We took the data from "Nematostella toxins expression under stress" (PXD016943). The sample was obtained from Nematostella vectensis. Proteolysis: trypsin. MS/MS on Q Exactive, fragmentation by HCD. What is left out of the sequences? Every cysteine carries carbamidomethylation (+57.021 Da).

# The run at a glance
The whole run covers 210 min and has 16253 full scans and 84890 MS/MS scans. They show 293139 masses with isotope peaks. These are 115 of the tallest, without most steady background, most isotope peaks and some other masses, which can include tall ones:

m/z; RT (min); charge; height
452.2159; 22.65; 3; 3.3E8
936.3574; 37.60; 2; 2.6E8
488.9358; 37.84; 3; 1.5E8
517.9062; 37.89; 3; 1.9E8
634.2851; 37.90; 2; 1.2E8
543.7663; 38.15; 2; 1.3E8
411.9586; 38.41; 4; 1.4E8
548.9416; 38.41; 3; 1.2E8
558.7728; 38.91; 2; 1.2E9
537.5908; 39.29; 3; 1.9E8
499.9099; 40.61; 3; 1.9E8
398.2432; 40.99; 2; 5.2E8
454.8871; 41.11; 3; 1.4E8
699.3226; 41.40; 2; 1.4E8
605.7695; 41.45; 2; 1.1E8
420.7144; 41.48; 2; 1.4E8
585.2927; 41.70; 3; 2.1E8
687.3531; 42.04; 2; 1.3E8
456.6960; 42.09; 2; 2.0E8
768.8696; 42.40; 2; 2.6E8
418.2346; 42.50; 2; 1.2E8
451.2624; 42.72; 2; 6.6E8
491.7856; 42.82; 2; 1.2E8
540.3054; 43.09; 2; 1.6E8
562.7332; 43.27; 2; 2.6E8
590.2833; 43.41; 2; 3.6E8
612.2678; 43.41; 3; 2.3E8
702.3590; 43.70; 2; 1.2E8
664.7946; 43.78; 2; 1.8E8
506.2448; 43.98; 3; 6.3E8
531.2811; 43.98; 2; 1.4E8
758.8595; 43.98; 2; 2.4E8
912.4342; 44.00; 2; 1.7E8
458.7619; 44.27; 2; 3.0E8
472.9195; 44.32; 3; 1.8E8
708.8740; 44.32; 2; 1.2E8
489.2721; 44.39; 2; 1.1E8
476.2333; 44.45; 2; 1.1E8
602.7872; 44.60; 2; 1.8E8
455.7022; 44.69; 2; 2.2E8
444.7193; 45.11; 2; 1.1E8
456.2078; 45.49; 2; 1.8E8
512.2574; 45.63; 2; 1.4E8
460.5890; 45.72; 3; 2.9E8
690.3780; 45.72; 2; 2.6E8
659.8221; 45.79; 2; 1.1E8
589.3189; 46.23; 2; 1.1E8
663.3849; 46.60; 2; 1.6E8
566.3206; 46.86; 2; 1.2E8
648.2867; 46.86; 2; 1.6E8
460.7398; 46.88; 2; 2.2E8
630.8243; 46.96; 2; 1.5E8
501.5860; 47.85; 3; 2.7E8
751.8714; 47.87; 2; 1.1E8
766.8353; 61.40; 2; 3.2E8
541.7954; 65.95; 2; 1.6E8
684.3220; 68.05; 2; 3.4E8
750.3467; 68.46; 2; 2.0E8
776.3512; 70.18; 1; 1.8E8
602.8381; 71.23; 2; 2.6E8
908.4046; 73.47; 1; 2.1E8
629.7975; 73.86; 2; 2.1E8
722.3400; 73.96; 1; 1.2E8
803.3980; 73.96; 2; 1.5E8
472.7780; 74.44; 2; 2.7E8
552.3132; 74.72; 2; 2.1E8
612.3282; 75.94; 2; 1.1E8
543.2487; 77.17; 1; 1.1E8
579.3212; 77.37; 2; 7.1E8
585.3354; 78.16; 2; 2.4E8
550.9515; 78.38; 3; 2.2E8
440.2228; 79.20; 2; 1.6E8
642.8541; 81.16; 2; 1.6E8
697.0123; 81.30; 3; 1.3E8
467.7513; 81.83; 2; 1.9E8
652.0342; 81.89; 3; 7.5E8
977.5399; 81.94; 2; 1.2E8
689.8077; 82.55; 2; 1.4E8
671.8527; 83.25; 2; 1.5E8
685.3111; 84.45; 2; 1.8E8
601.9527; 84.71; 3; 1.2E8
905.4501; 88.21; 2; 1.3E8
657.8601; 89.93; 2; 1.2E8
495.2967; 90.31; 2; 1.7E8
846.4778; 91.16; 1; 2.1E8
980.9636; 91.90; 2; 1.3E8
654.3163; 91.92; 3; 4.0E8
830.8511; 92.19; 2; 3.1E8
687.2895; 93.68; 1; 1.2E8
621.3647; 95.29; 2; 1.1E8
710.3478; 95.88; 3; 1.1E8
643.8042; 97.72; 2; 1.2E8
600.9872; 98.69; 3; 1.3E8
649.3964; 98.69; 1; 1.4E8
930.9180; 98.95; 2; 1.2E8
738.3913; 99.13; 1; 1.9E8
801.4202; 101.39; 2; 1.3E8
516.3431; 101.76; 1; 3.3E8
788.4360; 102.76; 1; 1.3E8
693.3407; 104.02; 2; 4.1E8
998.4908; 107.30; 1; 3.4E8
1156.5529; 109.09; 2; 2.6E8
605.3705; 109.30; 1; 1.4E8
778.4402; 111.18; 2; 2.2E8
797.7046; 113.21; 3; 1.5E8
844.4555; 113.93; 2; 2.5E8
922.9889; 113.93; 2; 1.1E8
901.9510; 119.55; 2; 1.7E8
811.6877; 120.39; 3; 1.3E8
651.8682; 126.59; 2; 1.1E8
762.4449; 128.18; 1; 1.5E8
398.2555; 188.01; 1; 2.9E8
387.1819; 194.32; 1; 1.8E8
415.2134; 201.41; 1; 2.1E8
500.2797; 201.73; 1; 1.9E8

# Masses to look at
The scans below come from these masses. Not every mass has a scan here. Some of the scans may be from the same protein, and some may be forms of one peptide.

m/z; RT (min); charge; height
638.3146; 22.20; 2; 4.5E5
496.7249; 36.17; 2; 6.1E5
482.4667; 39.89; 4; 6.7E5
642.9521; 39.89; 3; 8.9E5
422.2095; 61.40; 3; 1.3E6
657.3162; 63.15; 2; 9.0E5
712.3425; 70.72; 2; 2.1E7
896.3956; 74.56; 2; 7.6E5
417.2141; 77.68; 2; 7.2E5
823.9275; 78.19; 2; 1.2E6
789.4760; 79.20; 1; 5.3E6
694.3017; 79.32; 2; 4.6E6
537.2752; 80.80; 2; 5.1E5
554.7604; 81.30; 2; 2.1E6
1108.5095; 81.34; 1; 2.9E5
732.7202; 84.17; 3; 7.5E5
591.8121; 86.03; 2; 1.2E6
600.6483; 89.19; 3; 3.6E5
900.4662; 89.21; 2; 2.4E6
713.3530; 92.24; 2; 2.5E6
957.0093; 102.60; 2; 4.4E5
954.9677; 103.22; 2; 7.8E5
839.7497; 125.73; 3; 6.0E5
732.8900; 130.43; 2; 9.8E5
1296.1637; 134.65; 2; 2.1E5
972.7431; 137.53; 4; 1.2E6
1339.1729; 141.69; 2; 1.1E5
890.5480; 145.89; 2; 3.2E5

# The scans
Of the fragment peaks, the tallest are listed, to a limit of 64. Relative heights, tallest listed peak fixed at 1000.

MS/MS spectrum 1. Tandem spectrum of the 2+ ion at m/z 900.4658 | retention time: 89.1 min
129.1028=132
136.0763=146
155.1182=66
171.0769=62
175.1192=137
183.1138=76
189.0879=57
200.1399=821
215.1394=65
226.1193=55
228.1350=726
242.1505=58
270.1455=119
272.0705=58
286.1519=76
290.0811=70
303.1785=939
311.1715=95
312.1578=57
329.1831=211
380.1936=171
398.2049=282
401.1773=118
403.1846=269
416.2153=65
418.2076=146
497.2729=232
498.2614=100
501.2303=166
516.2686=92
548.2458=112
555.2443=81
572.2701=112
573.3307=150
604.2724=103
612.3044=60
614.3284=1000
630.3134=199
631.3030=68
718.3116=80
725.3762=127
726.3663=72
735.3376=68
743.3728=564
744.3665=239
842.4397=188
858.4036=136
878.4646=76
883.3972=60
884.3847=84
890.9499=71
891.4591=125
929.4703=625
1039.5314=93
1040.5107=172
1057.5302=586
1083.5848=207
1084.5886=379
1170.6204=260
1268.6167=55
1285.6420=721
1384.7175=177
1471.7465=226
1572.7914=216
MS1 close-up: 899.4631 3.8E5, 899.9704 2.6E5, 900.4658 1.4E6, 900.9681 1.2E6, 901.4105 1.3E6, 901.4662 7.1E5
Marked peaks: 175.1192 is y1+ +R; 303.1785 is y2+ +Q; 418.2076 is y3+ +D; 614.3284 is y5+ +PV; 743.3728 is y6+ +E; 842.4397 is y7+ +V; 929.4703 is y8+ +S; 1057.5302 is y9+ +Q; 1170.6204 is y10+ +I; 1285.6420 is y11+ +D; 1384.7175 is y12+ +V; 1471.7465 is y13+ +S; 1572.7914 is y14+ +T; 228.1350 is b2+ +NI; 329.1831 is b3+ +T; 416.2153 is b4+ +S; 630.3134 is b6+ +VD; 286.1519 is y2-NH3+; 401.1773 is y3-NH3+; 1268.6167 is y11-NH3+; 311.1715 is b3-H2O+; 312.1578 is b3-NH3+; 398.2049 is b4-H2O+; 497.2729 is b5-H2O+; 498.2614 is b5-NH3+; 612.3044 is b6-H2O+; 726.3663 is b7-NH3+; 200.1399 is a2+; 891.4591 is prec-H2O++; 171.0769 is internal TS-H2O; 189.0879 is internal TS; 215.1394 is internal IT; 242.1505 is internal IQ; 403.1846 is internal TSVD
Match: NITSVDIQSVEPVDQR (prob. 0.99)
Protein: Major vault protein (NEMVEDRAFT_v1g190506, A7SJL4)

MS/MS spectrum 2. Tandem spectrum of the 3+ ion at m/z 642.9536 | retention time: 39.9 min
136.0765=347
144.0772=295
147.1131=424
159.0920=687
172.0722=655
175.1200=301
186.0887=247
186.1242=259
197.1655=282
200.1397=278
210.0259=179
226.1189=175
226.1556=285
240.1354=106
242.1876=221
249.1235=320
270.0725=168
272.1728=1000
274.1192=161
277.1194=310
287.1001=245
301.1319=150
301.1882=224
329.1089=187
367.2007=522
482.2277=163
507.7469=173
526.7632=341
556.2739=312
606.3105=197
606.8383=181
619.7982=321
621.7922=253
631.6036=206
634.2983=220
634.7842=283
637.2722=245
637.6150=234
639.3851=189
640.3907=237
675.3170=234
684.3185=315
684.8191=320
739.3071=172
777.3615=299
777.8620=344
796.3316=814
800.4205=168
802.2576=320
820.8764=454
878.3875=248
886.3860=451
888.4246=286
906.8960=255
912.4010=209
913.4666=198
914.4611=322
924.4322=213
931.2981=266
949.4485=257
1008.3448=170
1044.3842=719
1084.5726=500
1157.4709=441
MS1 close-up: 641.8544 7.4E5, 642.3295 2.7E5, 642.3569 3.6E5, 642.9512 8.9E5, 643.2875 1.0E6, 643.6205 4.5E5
Marked peaks: 147.1131 is y1+ +K; 367.2007 is y3+ +GY; 482.2277 is y4+ +D; 739.3071 is y6+ +PC; 796.3316 is y7+ +G; 924.4322 is y8+ +K; 526.7632 is y9++ +K; 619.7982 is y11++ +AD; 684.3185 is y12++ +E; 777.3615 is y13++ +W; 820.8764 is y14++ +S; 878.3875 is y15++ +D; 906.8960 is y16++ +G; 172.0722 is b2+ +NG; 287.1001 is b3+ +D; 675.3170 is y12-H2O++; 270.0725 is b3-NH3+; 634.2983 is b12-H2O++; 634.7842 is b12-NH3++; 144.0772 is a2+; 637.2722 is prec-NH3+++; 186.1242 is internal KG; 274.1192 is internal SW; 136.0765 is imm Y; 159.0920 is imm W; 684.8191 is y12++ iso1; 777.8620 is y13++ iso1
Match: NGDSWEADKKGPCDGYK (prob. 0.99)
Protein: Aerolysin-like C-terminal domain-containing protein (NEMVEDRAFT_v1g244996, A7SFW2)

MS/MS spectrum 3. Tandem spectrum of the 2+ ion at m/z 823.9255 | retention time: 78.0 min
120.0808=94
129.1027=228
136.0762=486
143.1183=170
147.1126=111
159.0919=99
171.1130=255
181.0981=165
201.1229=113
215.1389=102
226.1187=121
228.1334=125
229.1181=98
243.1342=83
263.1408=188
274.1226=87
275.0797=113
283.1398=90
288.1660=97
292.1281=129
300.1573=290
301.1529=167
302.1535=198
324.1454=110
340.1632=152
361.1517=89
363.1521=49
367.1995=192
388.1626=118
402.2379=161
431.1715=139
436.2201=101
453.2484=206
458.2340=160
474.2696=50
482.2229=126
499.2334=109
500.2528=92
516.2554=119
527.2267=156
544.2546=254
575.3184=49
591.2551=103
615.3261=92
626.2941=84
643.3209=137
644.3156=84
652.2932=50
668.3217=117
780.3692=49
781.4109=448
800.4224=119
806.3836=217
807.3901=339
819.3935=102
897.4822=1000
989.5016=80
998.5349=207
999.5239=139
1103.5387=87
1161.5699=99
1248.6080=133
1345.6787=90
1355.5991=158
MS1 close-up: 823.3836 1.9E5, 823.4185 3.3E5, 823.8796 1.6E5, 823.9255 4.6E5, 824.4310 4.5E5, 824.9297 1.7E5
Marked peaks: 147.1126 is y1+ +K; 474.2696 is y6+; 575.3184 is y7+ +T; 800.4224 is y10+ +PGA; 897.4822 is y11+ +P; 998.5349 is y12+ +T; 1161.5699 is y13+ +Y; 1248.6080 is y14+ +S; 171.1130 is b2+ +GI; 300.1573 is b3+ +E; 129.1027 is y1-H2O+; 143.1183 is a2+; 226.1187 is internal PGA; 136.0762 is imm Y
Match: GIEVSYTPPGATGGVGGK (prob. 0.99)
Protein: Aerolysin-like C-terminal domain-containing protein (NEMVEDRAFT_v1g244996, A7SFW2)

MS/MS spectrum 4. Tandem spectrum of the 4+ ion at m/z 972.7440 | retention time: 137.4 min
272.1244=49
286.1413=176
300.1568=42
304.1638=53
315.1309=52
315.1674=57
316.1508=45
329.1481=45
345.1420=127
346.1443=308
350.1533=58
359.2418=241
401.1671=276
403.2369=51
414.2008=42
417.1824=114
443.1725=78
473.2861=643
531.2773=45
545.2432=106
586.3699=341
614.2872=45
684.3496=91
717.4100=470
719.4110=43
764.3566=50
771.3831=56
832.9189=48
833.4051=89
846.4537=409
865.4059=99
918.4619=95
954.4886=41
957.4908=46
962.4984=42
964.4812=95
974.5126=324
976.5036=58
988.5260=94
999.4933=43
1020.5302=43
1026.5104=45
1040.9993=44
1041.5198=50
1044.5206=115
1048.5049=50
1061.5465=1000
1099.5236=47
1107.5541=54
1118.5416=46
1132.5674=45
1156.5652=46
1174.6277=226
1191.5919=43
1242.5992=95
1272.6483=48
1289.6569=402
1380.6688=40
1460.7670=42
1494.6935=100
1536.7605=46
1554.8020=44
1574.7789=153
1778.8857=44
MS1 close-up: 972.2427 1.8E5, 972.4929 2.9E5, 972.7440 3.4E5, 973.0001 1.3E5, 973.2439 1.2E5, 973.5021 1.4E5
Marked peaks: 359.2418 is y3+ +IAR; 473.2861 is y4+ +N; 586.3699 is y5+ +L; 717.4100 is y6+ +M; 846.4537 is y7+ +E; 974.5126 is y8+ +Q; 1061.5465 is y9+ +S; 531.2773 is y9++; 1174.6277 is y10+ +I; 1289.6569 is y11+ +D; 1574.7789 is y14+ +DGL; 1026.5104 is y18++; 346.1443 is b3+ +VMD; 417.1824 is b4+ +A; 545.2432 is b6+ +GA; 1536.7605 is b16+; 999.4933 is b20++; 1156.5652 is b23++ +TNV; 1242.5992 is b25++ +DG; 957.4908 is y8-NH3+; 1044.5206 is y9-NH3+; 1554.8020 is y28-H2O++; 272.1244 is internal VDG; 286.1413 is internal VGE; 315.1309 is internal DAGA; 315.1674 is internal TNV; 316.1508 is internal DIS; 329.1481 is internal NVD; 345.1420 is internal SQE; 401.1671 is internal DGLD
Match: VMDAGAGTGIVGEHLQQLGYTNVDGLDISQEMLNIAR with an M+2 precursor (prob. 0.98)
Protein: Methyltransferase domain-containing protein (NEMVEDRAFT_v1g240279, A7RRY0)

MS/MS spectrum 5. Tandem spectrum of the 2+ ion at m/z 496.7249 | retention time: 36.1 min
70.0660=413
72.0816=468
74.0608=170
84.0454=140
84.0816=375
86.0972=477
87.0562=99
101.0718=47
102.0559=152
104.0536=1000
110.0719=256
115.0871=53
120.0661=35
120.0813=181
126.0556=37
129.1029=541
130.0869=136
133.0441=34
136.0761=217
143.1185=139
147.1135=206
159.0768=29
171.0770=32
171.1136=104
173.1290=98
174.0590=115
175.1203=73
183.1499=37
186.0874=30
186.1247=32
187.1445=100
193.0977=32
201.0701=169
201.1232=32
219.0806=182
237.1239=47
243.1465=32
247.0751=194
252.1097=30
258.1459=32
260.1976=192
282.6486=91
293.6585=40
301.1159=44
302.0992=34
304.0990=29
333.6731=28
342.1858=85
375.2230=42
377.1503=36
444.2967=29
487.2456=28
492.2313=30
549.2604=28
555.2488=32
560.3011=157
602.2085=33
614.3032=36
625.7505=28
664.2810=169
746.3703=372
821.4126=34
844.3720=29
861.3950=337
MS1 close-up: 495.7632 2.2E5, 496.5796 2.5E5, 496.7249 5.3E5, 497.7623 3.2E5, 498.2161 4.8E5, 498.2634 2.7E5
Marked peaks: none
Match: no peptide assigned

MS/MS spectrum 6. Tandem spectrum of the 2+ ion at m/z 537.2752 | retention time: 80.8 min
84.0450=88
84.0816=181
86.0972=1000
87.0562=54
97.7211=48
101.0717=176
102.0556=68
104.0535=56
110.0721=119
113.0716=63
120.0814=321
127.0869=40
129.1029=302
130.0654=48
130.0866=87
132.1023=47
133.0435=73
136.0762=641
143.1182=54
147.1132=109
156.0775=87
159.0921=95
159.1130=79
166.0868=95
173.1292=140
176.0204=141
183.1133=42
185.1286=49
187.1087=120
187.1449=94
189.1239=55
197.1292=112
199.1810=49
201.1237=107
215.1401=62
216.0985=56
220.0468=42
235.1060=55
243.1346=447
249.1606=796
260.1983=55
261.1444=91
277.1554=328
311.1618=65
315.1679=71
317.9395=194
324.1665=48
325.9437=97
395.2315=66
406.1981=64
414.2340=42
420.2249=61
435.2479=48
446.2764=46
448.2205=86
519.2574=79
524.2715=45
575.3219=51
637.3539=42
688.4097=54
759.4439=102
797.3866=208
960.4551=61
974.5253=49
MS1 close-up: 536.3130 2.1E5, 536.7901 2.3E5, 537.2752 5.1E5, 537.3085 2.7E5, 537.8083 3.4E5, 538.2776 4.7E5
Marked peaks: 147.1132 is y1+ +K; 395.2315 is y3+ +TF; 524.2715 is y4+ +E; 637.3539 is y5+ +I; 797.3866 is y6+ +C; 960.4551 is y7+ +Y; 277.1554 is b2+ +LY; 129.1029 is y1-H2O+; 130.0866 is y1-NH3+; 249.1606 is a2+; 215.1401 is internal IE-CO; 243.1346 is internal IE; 84.0450 is imm E-H2O; 84.0816 is imm K-NH3; 86.0972 is imm L/I; 102.0556 is imm E; 120.0814 is imm F; 133.0435 is imm C(cam); 136.0762 is imm Y
Match: LYCIETFK (prob. 0.99)
Protein: Aerolysin-like C-terminal domain-containing protein (NEMVEDRAFT_v1g244996, A7SFW2)

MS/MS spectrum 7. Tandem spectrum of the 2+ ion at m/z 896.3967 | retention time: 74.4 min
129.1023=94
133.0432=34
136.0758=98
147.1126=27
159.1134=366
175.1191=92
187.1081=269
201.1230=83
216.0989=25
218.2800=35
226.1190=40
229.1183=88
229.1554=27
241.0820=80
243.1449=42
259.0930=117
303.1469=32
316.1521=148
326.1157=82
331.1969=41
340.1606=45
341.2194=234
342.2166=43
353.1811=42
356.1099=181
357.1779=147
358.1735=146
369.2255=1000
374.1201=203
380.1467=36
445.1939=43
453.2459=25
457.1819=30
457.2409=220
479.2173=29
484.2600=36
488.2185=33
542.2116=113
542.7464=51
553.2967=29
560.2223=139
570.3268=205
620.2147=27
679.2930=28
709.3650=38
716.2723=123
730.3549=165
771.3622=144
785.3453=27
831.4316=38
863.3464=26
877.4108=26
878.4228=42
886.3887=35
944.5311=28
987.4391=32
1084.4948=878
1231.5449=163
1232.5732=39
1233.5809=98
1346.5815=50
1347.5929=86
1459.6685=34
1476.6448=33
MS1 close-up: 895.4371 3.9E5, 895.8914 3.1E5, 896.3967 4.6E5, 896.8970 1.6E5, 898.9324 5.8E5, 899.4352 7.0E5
Marked peaks: 175.1191 is y1+ +R; 369.2255 is y3+ +PP; 484.2600 is y4+ +D; 771.3622 is y7+ +GTE; 886.3887 is y8+ +D; 987.4391 is y9+ +T; 1084.4948 is y10+ +P; 542.7464 is y10++; 1231.5449 is y11+ +F; 1346.5815 is y12+ +D; 187.1081 is b2+ +SV; 316.1521 is b3+ +E; 445.1939 is b4+ +E; 560.2223 is b5+ +D; 542.2116 is b5-H2O+; 159.1134 is a2+; 201.1230 is internal VE-CO; 229.1183 is internal VE; 241.0820 is internal EE-H2O; 259.0930 is internal EE; 356.1099 is internal EED-H2O; 374.1201 is internal EED; 1347.5929 is y12+ iso1
Match: SVEEDFPTDGTEDPPR with an M+1 precursor (prob. 0.99)
Protein: Aerolysin-like C-terminal domain-containing protein (NEMVEDRAFT_v1g244996, A7SFW2)

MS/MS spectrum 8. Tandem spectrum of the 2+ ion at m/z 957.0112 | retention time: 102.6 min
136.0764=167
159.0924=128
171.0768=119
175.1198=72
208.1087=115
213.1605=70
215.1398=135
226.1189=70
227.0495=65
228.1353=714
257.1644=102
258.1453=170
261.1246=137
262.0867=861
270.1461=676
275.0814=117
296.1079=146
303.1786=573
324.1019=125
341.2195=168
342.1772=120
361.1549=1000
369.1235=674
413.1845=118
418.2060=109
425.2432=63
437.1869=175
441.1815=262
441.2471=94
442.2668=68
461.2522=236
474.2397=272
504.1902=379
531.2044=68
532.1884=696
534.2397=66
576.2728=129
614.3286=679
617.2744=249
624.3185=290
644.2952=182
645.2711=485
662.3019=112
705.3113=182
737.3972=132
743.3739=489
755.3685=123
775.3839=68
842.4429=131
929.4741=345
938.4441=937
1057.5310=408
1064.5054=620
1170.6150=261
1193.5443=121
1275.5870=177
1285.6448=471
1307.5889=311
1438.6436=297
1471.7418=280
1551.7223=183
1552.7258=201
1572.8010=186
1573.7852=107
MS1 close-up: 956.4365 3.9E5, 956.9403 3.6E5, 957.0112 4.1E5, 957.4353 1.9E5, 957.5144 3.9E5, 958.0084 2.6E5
Compared with scan 1, this peptide measures about 113.09 Da heavier. Recurring here: that scan's y5+, y6+, y7+, y8+, y9+, y11+, y13+ and y14+. Shifted by that mass: that scan's b2+ to 341.2195 (b3+ here), b3+ to 442.2668 (b4+ here).
Marked peaks: 175.1198 is y1+ +R; 303.1786 is y2+ +Q; 418.2060 is y3+ +D; 614.3286 is y5+ +PV; 743.3739 is y6+ +E; 842.4429 is y7+ +V; 929.4741 is y8+ +S; 1057.5310 is y9+ +Q; 1285.6448 is y11+ +DI; 1471.7418 is y13+ +SV; 1572.8010 is y14+ +T; 228.1353 is b2+ +LN; 341.2195 is b3+ +I; 442.2668 is b4+ +T; 425.2432 is b4-NH3+
Match: LNITSVDIQSVEPVDQR (prob. 0.99)
Protein: Major vault protein (NEMVEDRAFT_v1g190506, A7SJL4)

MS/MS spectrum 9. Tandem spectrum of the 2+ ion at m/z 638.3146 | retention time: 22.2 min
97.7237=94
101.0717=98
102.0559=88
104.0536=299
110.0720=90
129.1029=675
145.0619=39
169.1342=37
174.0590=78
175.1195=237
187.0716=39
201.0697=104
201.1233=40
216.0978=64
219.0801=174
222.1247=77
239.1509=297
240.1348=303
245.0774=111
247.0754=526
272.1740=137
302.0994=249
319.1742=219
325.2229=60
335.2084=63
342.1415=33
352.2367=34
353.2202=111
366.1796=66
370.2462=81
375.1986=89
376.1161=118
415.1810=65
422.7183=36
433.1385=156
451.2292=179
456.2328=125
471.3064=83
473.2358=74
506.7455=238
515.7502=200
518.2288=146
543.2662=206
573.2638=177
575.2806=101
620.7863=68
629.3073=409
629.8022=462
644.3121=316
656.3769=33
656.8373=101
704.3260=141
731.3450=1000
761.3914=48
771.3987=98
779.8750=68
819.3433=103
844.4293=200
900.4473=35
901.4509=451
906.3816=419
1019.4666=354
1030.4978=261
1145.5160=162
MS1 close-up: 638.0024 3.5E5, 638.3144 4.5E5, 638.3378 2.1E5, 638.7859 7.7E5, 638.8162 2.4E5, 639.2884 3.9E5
Marked peaks: 175.1195 is y1+ +R; 375.1986 is y3+ +AE; 575.2806 is y5+ +AE; 704.3260 is y6+ +E; 819.3433 is y7+ +D; 906.3816 is y8+ +S; 1019.4666 is y9+ +I; 370.2462 is b3+ +QKI; 239.1509 is b2-H2O+; 240.1348 is b2-NH3+; 352.2367 is b3-H2O+; 353.2202 is b3-NH3+; 101.0717 is a1+; 629.3073 is prec-H2O++; 629.8022 is prec-NH3++; 102.0559 is imm E
Match: QKISDEAEAER (prob. 0.99)
Protein: Major vault protein (NEMVEDRAFT_v1g190506, A7SJL4)

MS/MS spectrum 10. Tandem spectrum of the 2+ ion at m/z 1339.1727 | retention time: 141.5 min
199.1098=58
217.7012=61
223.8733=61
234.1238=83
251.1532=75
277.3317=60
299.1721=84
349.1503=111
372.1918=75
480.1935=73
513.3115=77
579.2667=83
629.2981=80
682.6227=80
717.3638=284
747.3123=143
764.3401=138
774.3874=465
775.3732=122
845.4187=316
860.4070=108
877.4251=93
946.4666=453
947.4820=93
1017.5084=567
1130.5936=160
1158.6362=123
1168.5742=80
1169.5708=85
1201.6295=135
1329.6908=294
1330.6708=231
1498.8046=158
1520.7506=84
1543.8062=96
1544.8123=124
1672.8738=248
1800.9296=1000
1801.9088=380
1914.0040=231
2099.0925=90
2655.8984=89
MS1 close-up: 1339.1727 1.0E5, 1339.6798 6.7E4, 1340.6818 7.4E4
Marked peaks: 717.3638 is y6+; 774.3874 is y7+ +G; 845.4187 is y8+ +A; 946.4666 is y9+ +T; 1017.5084 is y10+ +A; 1130.5936 is y11+ +I; 1201.6295 is y12+ +A; 1329.6908 is y13+ +Q; 1543.8062 is y15+ +TI; 1672.8738 is y16+ +E; 1800.9296 is y18+ +GA; 1914.0040 is y19+ +I; 2099.0925 is y21+ +NA; 349.1503 is b3+ +FSN; 480.1935 is b4+ +M; 579.2667 is b5+ +V; 764.3401 is b7+ +NA; 877.4251 is b8+ +I; 747.3123 is b7-NH3+; 860.4070 is b8-NH3+; 1330.6708 is prec-NH3++; 299.1721 is internal NAI; 1544.8123 is y15+ iso1
Match: FSNMVNAIGAETIQAIATAGPDMQVK (prob. 0.90)
Protein: Major vault protein (NEMVEDRAFT_v1g190506, A7SJL4)

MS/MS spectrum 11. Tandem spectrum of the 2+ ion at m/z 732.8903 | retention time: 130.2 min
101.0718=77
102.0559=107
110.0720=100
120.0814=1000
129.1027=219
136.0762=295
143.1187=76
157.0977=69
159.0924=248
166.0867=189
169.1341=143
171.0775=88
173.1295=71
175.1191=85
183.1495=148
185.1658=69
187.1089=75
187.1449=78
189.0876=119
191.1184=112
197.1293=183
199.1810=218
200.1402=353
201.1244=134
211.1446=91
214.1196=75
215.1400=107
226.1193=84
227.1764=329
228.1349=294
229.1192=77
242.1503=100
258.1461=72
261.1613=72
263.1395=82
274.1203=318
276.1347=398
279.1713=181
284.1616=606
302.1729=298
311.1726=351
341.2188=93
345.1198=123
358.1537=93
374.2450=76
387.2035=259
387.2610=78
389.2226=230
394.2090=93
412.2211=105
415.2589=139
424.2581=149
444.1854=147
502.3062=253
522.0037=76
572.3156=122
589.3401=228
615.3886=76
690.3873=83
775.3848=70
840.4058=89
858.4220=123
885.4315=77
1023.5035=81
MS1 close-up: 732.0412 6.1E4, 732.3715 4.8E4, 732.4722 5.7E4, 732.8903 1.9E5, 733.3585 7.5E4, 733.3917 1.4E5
Marked peaks: 166.0867 is y1+ +F; 279.1713 is y2+ +L; 589.3401 is y5+ +PVN; 690.3873 is y6+ +T; 189.0876 is b2+ +ST; 302.1729 is b3+ +L; 415.2589 is b4+ +I; 775.3848 is b8+; 261.1613 is y2-H2O+; 572.3156 is y5-NH3+; 171.0775 is b2-H2O+; 284.1616 is b3-H2O+; 858.4220 is b9-H2O+; 387.2610 is a4+; 311.1726 is internal PVN; 412.2211 is internal TPVN; 424.2581 is internal PVNL; 120.0814 is imm F
Match: STLITDGSTPVNLF (prob. 0.99)
Protein: Major vault protein (NEMVEDRAFT_v1g190506, A7SJL4)

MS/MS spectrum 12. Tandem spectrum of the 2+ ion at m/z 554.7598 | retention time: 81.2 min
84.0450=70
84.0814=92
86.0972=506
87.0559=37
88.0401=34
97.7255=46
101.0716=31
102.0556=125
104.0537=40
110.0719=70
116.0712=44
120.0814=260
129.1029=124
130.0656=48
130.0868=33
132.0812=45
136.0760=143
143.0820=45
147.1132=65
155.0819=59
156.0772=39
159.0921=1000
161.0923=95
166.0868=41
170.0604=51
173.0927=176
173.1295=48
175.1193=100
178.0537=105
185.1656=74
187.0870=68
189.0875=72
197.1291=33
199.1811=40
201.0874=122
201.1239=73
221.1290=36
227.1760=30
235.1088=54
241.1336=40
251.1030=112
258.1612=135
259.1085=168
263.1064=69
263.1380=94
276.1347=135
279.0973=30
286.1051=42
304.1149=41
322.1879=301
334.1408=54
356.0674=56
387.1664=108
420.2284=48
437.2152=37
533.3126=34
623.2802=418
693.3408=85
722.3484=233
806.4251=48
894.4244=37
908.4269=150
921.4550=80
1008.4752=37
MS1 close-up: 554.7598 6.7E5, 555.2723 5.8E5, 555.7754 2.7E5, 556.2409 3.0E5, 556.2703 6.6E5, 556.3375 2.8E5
Marked peaks: 175.1193 is y1+ +R; 322.1879 is y2+ +F; 437.2152 is y3+ +D; 623.2802 is y5+ +GE; 722.3484 is y6+ +V; 908.4269 is y7+ +W; 201.0874 is b2+ +AE; 387.1664 is b3+ +W; 173.0927 is a2+; 84.0450 is imm E-H2O; 88.0401 is imm D; 102.0556 is imm E; 120.0814 is imm F; 159.0921 is imm W
Match: AEWVGEDFR (prob. 0.99)
Protein: Aerolysin-like C-terminal domain-containing protein (NEMVEDRAFT_v1g244996, A7SFW2)

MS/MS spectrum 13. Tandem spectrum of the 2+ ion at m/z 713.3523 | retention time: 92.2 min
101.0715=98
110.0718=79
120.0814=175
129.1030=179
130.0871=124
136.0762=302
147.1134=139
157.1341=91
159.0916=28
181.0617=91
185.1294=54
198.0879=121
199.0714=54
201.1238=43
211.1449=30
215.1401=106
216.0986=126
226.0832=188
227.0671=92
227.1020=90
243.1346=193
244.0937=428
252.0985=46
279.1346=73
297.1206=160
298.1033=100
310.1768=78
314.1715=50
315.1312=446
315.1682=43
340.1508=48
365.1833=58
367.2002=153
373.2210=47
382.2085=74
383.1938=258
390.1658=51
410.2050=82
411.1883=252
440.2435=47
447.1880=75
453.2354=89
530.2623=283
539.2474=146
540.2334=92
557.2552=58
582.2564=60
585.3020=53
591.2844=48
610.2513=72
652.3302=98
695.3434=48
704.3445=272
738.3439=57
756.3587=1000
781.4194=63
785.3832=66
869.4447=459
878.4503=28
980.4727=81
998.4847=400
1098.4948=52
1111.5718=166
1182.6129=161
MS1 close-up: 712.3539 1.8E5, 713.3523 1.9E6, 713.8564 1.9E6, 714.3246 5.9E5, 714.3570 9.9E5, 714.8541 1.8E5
Marked peaks: 147.1134 is y1+ +K; 310.1768 is y2+ +Y; 367.2002 is y3+ +G; 530.2623 is y4+ +Y; 756.3587 is y6+ +PE; 869.4447 is y7+ +L; 998.4847 is y8+ +E; 1111.5718 is y9+ +L; 1182.6129 is y10+ +A; 244.0937 is b2+ +QD; 315.1312 is b3+ +A; 557.2552 is b5+ +LE; 129.1030 is y1-H2O+; 130.0871 is y1-NH3+; 738.3439 is y6-H2O+; 980.4727 is y8-H2O+; 226.0832 is b2-H2O+; 227.0671 is b2-NH3+; 297.1206 is b3-H2O+; 298.1033 is b3-NH3+; 410.2050 is b4-H2O+; 411.1883 is b4-NH3+; 539.2474 is b5-H2O+; 540.2334 is b5-NH3+; 652.3302 is b6-H2O+; 101.0715 is a1+; 216.0986 is a2+; 704.3445 is prec-H2O++; 157.1341 is internal AL-CO; 185.1294 is internal AL; 211.1449 is internal LP; 215.1401 is internal LE-CO; 227.1020 is internal PE; 243.1346 is internal LE; 314.1715 is internal ALE; 390.1658 is internal PEY; 447.1880 is internal PEYG; 610.2513 is internal PEYGY; 136.0762 is imm Y
Match: QDALELPEYGYK (prob. 0.99)
Protein: Methyltransferase domain-containing protein (NEMVEDRAFT_v1g240279, A7RRY0)

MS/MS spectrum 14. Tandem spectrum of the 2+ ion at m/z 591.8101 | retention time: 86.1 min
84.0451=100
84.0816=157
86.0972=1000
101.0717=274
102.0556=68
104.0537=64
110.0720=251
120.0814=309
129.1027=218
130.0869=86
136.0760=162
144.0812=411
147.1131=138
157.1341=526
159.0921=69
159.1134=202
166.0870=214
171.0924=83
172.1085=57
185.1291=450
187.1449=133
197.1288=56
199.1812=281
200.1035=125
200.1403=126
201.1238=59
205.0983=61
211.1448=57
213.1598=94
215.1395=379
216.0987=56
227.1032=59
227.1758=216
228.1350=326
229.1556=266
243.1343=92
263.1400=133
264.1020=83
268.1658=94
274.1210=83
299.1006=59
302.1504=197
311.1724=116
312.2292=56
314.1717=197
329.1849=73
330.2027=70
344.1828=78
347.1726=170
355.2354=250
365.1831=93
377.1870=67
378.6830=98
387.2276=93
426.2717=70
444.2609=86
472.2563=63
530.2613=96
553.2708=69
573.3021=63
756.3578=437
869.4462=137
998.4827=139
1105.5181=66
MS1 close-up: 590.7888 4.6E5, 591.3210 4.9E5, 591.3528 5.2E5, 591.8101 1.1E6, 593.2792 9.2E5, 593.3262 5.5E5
Relative to scan 13, the neutral mass is about 243.08 Da lighter. Shared peaks include that scan's y1+, y4+, y6+, y7+ and y8+. Shifted by that mass: scan 13's b5+ to 314.1717 (b3+ here).
Marked peaks: 147.1131 is y1+ +K; 530.2613 is y4+ +YGY; 756.3578 is y6+ +PE; 378.6830 is y6++; 869.4462 is y7+ +L; 998.4827 is y8+ +E; 185.1291 is b2+ +AL; 314.1717 is b3+ +E; 129.1027 is y1-H2O+; 130.0869 is y1-NH3+; 157.1341 is a2+; 84.0451 is imm E-H2O; 84.0816 is imm K-NH3; 86.0972 is imm L/I; 102.0556 is imm E; 136.0760 is imm Y
Match: ALELPEYGYK (prob. 0.99)
Protein: Methyltransferase domain-containing protein (NEMVEDRAFT_v1g240279, A7RRY0)

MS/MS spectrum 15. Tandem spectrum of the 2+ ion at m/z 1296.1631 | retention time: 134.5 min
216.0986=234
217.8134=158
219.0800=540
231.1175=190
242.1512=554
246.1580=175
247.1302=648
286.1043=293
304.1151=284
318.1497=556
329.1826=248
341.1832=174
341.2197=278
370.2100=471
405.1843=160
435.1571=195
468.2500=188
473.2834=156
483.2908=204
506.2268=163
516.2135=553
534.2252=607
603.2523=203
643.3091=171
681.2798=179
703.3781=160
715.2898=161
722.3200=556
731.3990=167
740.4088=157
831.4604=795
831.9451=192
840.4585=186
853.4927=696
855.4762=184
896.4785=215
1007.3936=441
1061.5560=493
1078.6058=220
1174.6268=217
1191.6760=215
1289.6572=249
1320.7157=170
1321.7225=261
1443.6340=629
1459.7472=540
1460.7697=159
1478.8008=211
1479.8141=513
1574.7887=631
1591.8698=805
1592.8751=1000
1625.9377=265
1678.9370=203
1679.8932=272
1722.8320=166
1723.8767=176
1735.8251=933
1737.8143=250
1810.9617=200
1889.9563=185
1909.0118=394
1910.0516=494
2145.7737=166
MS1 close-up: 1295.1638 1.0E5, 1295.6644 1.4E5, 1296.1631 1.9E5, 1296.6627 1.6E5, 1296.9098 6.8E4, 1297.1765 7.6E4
Marked peaks: 246.1580 is y2+ +AR; 473.2834 is y4+ +NI; 1061.5560 is y9+; 1174.6268 is y10+ +I; 1289.6572 is y11+ +D; 1459.7472 is y13+ +GL; 1574.7887 is y14+ +D; 242.1512 is b2+ +LQ; 370.2100 is b3+ +Q; 483.2908 is b4+ +L; 703.3781 is b6+ +GY
Match: LQQLGYTNVDGLDISQEMLNIAR (prob. 0.99)
Protein: Methyltransferase domain-containing protein (NEMVEDRAFT_v1g240279, A7RRY0)

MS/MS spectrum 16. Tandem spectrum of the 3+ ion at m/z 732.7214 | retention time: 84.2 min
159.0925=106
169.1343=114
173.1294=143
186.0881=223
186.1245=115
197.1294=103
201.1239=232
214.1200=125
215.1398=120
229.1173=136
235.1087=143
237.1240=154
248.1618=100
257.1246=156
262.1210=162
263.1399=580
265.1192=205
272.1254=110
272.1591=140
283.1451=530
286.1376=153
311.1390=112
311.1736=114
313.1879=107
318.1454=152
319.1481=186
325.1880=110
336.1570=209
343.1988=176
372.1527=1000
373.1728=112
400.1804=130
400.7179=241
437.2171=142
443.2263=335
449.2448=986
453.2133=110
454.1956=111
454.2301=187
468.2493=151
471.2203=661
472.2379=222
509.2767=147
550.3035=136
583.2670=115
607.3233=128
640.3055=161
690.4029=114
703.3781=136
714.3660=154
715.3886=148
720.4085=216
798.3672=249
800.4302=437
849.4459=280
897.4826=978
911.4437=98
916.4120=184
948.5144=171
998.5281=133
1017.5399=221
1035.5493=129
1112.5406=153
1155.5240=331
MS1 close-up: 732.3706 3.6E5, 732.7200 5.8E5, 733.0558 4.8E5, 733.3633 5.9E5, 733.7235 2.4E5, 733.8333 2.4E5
Relative to scan 3, the neutral mass is about 549.31 Da heavier. Recurring here: that scan's y10+, y11+ and y12+. Shifted by that mass: that scan's b2+ to 720.4085 (b7+ here), b3+ to 849.4459 (b8+ here).
Marked peaks: 703.3781 is y9+; 800.4302 is y10+ +P; 400.7179 is y10++; 897.4826 is y11+ +P; 449.2448 is y11++; 998.5281 is y12+ +T; 437.2171 is b4+; 550.3035 is b5+ +L; 607.3233 is b6+ +G; 720.4085 is b7+ +I; 849.4459 is b8+ +E; 948.5144 is b9+ +V; 1035.5493 is b10+ +S; 186.1245 is y2-H2O+; 343.1988 is y4-NH3+; 1017.5399 is b10-H2O+; 509.2767 is b10-H2O++; 214.1200 is internal GGV
Match: VAHELGIEVSYTPPGATGGVGGK (prob. 0.99)
Protein: Aerolysin-like C-terminal domain-containing protein (NEMVEDRAFT_v1g244996, A7SFW2)

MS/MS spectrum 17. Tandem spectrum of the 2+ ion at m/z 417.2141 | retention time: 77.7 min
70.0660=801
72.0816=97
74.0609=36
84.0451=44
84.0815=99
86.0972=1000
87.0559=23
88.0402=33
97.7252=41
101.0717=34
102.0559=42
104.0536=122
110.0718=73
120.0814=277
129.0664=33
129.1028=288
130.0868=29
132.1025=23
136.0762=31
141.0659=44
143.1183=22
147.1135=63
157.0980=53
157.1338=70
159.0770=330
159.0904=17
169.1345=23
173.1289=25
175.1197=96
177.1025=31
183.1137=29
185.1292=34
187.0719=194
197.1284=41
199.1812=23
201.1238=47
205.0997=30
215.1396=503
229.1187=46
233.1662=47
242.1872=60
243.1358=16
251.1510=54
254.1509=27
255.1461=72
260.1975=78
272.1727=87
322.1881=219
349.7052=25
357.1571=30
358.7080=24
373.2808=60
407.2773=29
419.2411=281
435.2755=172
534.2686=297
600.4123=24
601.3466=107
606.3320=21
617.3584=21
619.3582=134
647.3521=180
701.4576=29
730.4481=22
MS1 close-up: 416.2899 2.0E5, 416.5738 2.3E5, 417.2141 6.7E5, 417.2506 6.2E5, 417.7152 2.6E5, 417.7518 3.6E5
Marked peaks: 175.1197 is y1+ +R; 272.1727 is y2+ +P; 419.2411 is y3+ +F; 534.2686 is y4+ +D; 647.3521 is y5+ +L; 187.0719 is b2+ +DA; 255.1461 is y2-NH3+; 88.0402 is a1+; 159.0770 is a2+; 157.1338 is internal AL-CO; 185.1292 is internal AL; 201.1238 is internal LD-CO; 229.1187 is internal LD; 70.0660 is imm P; 86.0972 is imm L/I; 120.0814 is imm F
Match: DALDFPR (prob. 0.75)
Protein: Methyltransferase type 11 domain-containing protein (NEMVEDRAFT_v1g178601, A7RJ18), if the peptide is right

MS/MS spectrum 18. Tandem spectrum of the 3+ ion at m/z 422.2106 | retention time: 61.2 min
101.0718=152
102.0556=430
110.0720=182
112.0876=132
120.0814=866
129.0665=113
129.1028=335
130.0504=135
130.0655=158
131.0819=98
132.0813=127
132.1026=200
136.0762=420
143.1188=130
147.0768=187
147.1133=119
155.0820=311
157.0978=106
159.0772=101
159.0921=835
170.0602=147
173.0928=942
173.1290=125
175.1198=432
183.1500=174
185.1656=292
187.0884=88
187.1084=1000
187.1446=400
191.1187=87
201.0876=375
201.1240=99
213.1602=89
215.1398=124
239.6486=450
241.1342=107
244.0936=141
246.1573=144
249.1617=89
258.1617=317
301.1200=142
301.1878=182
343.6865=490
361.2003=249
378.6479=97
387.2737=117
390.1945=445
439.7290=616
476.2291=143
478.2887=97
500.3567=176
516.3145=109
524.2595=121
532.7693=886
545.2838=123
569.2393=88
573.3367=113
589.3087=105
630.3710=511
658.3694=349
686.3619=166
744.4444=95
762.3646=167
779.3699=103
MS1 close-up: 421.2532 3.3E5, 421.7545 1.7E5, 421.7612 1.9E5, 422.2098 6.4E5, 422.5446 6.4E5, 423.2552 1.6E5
Compared with scan 12, the neutral mass is about 156.10 Da heavier. The peaks in common include that scan's b2+ and y1+. Moved by the same mass: that scan's y2+ to 478.2887 (y3+ here).
Marked peaks: 175.1198 is y1+ +R; 478.2887 is y3+ +FR; 239.6486 is y3++; 390.1945 is y6++ +GED; 439.7290 is y7++ +V; 532.7693 is y8++ +W; 201.0876 is b2+ +AE; 524.2595 is y8-NH3++; 173.0928 is a2+; 102.0556 is imm E; 112.0876 is imm R-NH3; 120.0814 is imm F; 159.0921 is imm W
Match: AEWVGEDFRR (prob. 0.99)
Protein: Aerolysin-like C-terminal domain-containing protein (NEMVEDRAFT_v1g244996, A7SFW2)

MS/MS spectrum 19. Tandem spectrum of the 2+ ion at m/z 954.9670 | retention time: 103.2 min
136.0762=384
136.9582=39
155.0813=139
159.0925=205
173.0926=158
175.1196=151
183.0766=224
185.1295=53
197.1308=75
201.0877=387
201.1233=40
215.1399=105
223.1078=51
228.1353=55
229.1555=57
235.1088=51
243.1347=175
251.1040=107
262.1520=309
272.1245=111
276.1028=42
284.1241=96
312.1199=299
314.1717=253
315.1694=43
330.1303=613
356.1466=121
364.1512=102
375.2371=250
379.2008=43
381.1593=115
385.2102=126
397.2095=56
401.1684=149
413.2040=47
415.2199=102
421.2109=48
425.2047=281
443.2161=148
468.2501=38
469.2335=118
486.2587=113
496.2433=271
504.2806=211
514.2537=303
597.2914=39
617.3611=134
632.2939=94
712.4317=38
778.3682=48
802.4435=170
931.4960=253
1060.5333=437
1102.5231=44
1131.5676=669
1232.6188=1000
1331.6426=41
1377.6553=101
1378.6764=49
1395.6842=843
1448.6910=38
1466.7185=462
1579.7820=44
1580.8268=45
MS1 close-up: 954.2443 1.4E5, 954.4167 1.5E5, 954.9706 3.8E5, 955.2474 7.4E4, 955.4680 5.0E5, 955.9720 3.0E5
Marked peaks: 175.1196 is y1+ +R; 262.1520 is y2+ +S; 375.2371 is y3+ +I; 504.2806 is y4+ +E; 617.3611 is y5+ +L; 802.4435 is y7+ +NA; 931.4960 is y8+ +E; 1060.5333 is y9+ +E; 1131.5676 is y10+ +A; 1232.6188 is y11+ +T; 1395.6842 is y12+ +Y; 1466.7185 is y13+ +A; 201.0877 is b2+ +EA; 330.1303 is b3+ +E; 443.2161 is b4+ +L; 514.2537 is b5+ +A; 778.3682 is b7+ +YT; 183.0766 is b2-H2O+; 312.1199 is b3-H2O+; 425.2047 is b4-H2O+; 496.2433 is b5-H2O+; 173.0926 is a2+; 415.2199 is a4+; 486.2587 is a5+; 185.1295 is internal LA; 201.1233 is internal IS; 215.1399 is internal EL-CO; 235.1088 is internal AY; 243.1347 is internal EL; 314.1717 is internal AEL; 385.2102 is internal AELA; 136.0762 is imm Y
Match: EAELAYTAEENALEISR (prob. 0.99)
Protein: Major vault protein (NEMVEDRAFT_v1g190506, A7SJL4)

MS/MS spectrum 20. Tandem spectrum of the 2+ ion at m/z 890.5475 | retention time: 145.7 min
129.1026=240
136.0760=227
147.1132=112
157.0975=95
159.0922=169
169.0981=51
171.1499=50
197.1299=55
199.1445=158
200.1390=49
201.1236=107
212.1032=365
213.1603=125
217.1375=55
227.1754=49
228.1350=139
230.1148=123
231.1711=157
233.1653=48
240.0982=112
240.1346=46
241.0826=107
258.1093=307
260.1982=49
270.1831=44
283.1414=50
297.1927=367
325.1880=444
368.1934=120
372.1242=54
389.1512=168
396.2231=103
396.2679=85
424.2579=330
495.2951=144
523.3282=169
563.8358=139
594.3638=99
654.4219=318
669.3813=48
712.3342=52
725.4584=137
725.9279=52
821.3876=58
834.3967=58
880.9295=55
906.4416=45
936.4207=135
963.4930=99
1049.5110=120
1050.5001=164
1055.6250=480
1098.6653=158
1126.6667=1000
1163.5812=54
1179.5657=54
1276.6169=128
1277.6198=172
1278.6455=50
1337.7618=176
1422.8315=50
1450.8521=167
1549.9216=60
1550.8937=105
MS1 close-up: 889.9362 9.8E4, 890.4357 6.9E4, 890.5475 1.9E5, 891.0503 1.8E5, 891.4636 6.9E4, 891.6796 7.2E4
Marked peaks: 231.1711 is y2+ +VL; 654.4219 is y7+; 725.4584 is y8+ +A; 1055.6250 is b9+; 1126.6667 is b10+ +A; 563.8358 is b10++; 1337.7618 is b13+ +PGG; 669.3813 is b13++; 1450.8521 is b14+ +I; 725.9279 is b14++; 1549.9216 is b15+ +V; 213.1603 is y2-H2O+; 233.1653 is a2+; 1098.6653 is a10+; 212.1032 is internal PGG; 228.1350 is internal GGI; 270.1831 is internal GIV; 283.1414 is internal APGG; 325.1880 is internal VAPG; 424.2579 is internal PGGIV; 523.3282 is internal PGGIVV
Match: FLDRLPTLVAPGGIVVL (prob. 0.85)
Protein: Methyltransferase type 11 domain-containing protein (NEMVEDRAFT_v1g178601, A7RJ18)

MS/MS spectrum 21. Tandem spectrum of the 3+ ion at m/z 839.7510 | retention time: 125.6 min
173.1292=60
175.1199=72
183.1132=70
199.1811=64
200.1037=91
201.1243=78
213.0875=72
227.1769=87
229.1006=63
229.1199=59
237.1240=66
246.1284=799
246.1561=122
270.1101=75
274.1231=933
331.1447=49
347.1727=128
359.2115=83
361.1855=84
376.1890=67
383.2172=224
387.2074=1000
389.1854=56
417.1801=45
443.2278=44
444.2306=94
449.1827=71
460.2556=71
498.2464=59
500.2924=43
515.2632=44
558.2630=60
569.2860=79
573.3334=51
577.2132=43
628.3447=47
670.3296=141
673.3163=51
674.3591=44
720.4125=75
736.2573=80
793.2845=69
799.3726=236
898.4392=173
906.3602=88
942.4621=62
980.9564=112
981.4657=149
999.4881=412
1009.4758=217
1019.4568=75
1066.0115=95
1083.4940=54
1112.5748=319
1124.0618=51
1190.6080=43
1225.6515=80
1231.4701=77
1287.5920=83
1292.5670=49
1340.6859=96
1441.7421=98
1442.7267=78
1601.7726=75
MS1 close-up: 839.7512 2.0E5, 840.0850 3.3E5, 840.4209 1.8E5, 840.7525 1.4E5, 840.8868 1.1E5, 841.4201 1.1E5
Marked peaks: 175.1199 is y1+ +R; 246.1561 is y2+ +A; 383.2172 is y3+ +H; 498.2464 is y4+ +D; 569.2860 is y5+ +A; 670.3296 is y6+ +T; 799.3726 is y7+ +E; 898.4392 is y8+ +V; 999.4881 is y9+ +T; 1112.5748 is y10+ +I; 1225.6515 is y11+ +I; 1340.6859 is y12+ +D; 1441.7421 is y13+ +T; 1601.7726 is y14+ +C; 980.9564 is y17++ +PDF; 1009.4758 is y18++ +G; 1066.0115 is y19++ +L; 274.1231 is b2+ +CL; 387.2074 is b3+ +L; 500.2924 is b4+ +L; 1292.5670 is b11+; 981.4657 is y9-H2O+; 246.1284 is a2+; 359.2115 is a3+; 173.1292 is internal TV-CO; 183.1132 is internal TV-H2O; 199.1811 is internal LL-CO; 201.1243 is internal TV; 213.0875 is internal PD; 227.1769 is internal LL; 229.1199 is internal DI; 270.1101 is internal GPD; 417.1801 is internal GPDF
Match: CLLLGPDFCTDIITVETADHAR (prob. 0.99)
Protein: Major vault protein (NEMVEDRAFT_v1g190506, A7SJL4)

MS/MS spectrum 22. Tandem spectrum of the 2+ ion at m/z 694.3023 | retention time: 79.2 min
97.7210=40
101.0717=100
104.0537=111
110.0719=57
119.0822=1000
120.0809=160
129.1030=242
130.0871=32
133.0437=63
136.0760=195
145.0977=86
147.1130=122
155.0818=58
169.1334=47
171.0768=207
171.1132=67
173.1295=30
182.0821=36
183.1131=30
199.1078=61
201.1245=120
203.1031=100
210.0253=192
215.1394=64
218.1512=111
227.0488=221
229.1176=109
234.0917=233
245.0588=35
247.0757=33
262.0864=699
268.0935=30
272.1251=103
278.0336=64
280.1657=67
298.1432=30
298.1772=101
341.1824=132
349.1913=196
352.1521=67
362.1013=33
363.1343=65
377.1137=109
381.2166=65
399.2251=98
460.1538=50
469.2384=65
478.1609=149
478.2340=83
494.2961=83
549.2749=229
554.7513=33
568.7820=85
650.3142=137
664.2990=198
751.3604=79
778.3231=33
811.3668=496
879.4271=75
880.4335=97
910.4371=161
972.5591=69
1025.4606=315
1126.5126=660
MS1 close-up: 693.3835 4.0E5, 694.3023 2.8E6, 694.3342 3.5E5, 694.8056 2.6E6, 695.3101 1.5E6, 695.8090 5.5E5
Marked peaks: 147.1130 is y1+ +K; 218.1512 is y2+ +A; 349.1913 is y3+ +M; 478.2340 is y4+ +E; 549.2749 is y5+ +A; 664.2990 is y6+ +D; 811.3668 is y7+ +F; 910.4371 is y8+ +V; 1025.4606 is y9+ +D; 1126.5126 is y10+ +T; 262.0864 is b2+ +TC; 363.1343 is b3+ +T; 478.1609 is b4+ +D; 129.1030 is y1-H2O+; 130.0871 is y1-NH3+; 201.1245 is y2-NH3+; 554.7513 is y10-H2O++; 460.1538 is b4-H2O+; 234.0917 is a2+; 377.1137 is internal CTD; 104.0537 is imm M; 120.0809 is imm F; 133.0437 is imm C(cam)
Match: TCTDVFDAEMAK (prob. 0.99)
Protein: Methyltransferase domain-containing protein (NEMVEDRAFT_v1g240279, A7RRY0)

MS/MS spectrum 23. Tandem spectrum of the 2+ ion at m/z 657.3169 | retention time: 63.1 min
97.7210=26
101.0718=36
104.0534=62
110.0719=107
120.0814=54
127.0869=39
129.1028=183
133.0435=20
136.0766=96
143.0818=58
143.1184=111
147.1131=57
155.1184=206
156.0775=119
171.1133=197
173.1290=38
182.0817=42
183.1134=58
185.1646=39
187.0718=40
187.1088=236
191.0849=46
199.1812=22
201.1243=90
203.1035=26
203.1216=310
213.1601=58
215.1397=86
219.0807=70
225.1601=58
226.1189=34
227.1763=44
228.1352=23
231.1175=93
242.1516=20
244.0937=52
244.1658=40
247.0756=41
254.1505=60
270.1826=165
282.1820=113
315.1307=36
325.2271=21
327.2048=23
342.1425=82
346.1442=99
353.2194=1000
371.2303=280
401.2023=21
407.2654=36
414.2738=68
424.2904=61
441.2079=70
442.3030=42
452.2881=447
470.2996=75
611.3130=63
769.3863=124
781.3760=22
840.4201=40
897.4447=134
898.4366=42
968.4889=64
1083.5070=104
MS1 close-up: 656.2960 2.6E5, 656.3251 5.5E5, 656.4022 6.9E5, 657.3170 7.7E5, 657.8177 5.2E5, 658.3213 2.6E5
Marked peaks: 156.0775 is y1+ +H; 342.1425 is y3+ +GE; 441.2079 is y4+ +V; 611.3130 is y6+ +GI; 769.3863 is y8+ +GT; 840.4201 is y9+ +A; 897.4447 is y10+ +G; 968.4889 is y11+ +A; 1083.5070 is y12+ +D; 231.1175 is b2+ +VM; 346.1442 is b3+ +D; 203.1216 is a2+; 244.0937 is internal DAG; 270.1826 is internal GIV; 315.1307 is internal DAGA; 327.2048 is internal GIVG; 371.2303 is internal TGIV; 104.0534 is imm M; 110.0719 is imm H
Match: VMDAGAGTGIVGEH (prob. 0.99)
Protein: Methyltransferase domain-containing protein (NEMVEDRAFT_v1g240279, A7RRY0)

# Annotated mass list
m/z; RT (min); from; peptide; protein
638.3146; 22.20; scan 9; QKISDEAEAER; Major vault protein (A7SJL4)
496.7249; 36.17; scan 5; unknown; -
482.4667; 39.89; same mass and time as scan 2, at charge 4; NGDSWEADKKGPCDGYK; Aerolysin-like C-terminal domain-containing protein (A7SFW2)
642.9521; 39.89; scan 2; NGDSWEADKKGPCDGYK; Aerolysin-like C-terminal domain-containing protein (A7SFW2)
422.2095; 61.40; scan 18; AEWVGEDFRR; Aerolysin-like C-terminal domain-containing protein (A7SFW2)
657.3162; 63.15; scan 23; VMDAGAGTGIVGEH; Methyltransferase domain-containing protein (A7RRY0)
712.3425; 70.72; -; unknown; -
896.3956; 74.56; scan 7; SVEEDFPTDGTEDPPR with an M+1 precursor; Aerolysin-like C-terminal domain-containing protein (A7SFW2)
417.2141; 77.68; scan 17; DALDFPR (uncertain); Methyltransferase type 11 domain-containing protein (A7RJ18), if the peptide is right
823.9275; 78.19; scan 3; GIEVSYTPPGATGGVGGK; Aerolysin-like C-terminal domain-containing protein (A7SFW2)
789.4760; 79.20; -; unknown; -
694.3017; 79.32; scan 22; TCTDVFDAEMAK; Methyltransferase domain-containing protein (A7RRY0)
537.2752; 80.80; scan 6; LYCIETFK; Aerolysin-like C-terminal domain-containing protein (A7SFW2)
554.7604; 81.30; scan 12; AEWVGEDFR; Aerolysin-like C-terminal domain-containing protein (A7SFW2)
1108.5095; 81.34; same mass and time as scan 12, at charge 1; AEWVGEDFR; Aerolysin-like C-terminal domain-containing protein (A7SFW2)
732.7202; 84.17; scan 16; VAHELGIEVSYTPPGATGGVGGK; Aerolysin-like C-terminal domain-containing protein (A7SFW2)
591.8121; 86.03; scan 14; ALELPEYGYK; Methyltransferase domain-containing protein (A7RRY0)
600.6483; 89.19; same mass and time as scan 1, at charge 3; NITSVDIQSVEPVDQR; Major vault protein (A7SJL4)
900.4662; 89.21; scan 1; NITSVDIQSVEPVDQR; Major vault protein (A7SJL4)
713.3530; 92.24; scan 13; QDALELPEYGYK; Methyltransferase domain-containing protein (A7RRY0)
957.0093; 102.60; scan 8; LNITSVDIQSVEPVDQR; Major vault protein (A7SJL4)
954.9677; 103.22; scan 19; EAELAYTAEENALEISR; Major vault protein (A7SJL4)
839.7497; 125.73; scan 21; CLLLGPDFCTDIITVETADHAR; Major vault protein (A7SJL4)
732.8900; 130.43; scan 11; STLITDGSTPVNLF; Major vault protein (A7SJL4)
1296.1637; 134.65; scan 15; LQQLGYTNVDGLDISQEMLNIAR; Methyltransferase domain-containing protein (A7RRY0)
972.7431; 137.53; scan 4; VMDAGAGTGIVGEHLQQLGYTNVDGLDISQEMLNIAR with an M+2 precursor; Methyltransferase domain-containing protein (A7RRY0)
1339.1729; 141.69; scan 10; FSNMVNAIGAETIQAIATAGPDMQVK; Major vault protein (A7SJL4)
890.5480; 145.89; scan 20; FLDRLPTLVAPGGIVVL; Methyltransferase type 11 domain-containing protein (A7RJ18)

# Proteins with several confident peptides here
- Scans 1, 8, 9, 10, 11, 19 and 21: 7 peptides of Major vault protein (NEMVEDRAFT_v1g190506, A7SJL4). These scans cover residues 520-541, 627-643, 685-695, 761-777, 789-814 and 823-836 of its 850 residues.
- Scans 2, 3, 6, 7, 12, 16 and 18: 7 peptides of Aerolysin-like C-terminal domain-containing protein (NEMVEDRAFT_v1g244996, A7SFW2). These scans cover residues 173-180, 226-252, 323-345 and 522-537 of its 565 residues.
- Scans 4, 13, 14, 15, 22 and 23: 6 peptides of Methyltransferase domain-containing protein (NEMVEDRAFT_v1g240279, A7RRY0). These scans cover residues 47-58, 69-105 and 169-180 of its 223 residues.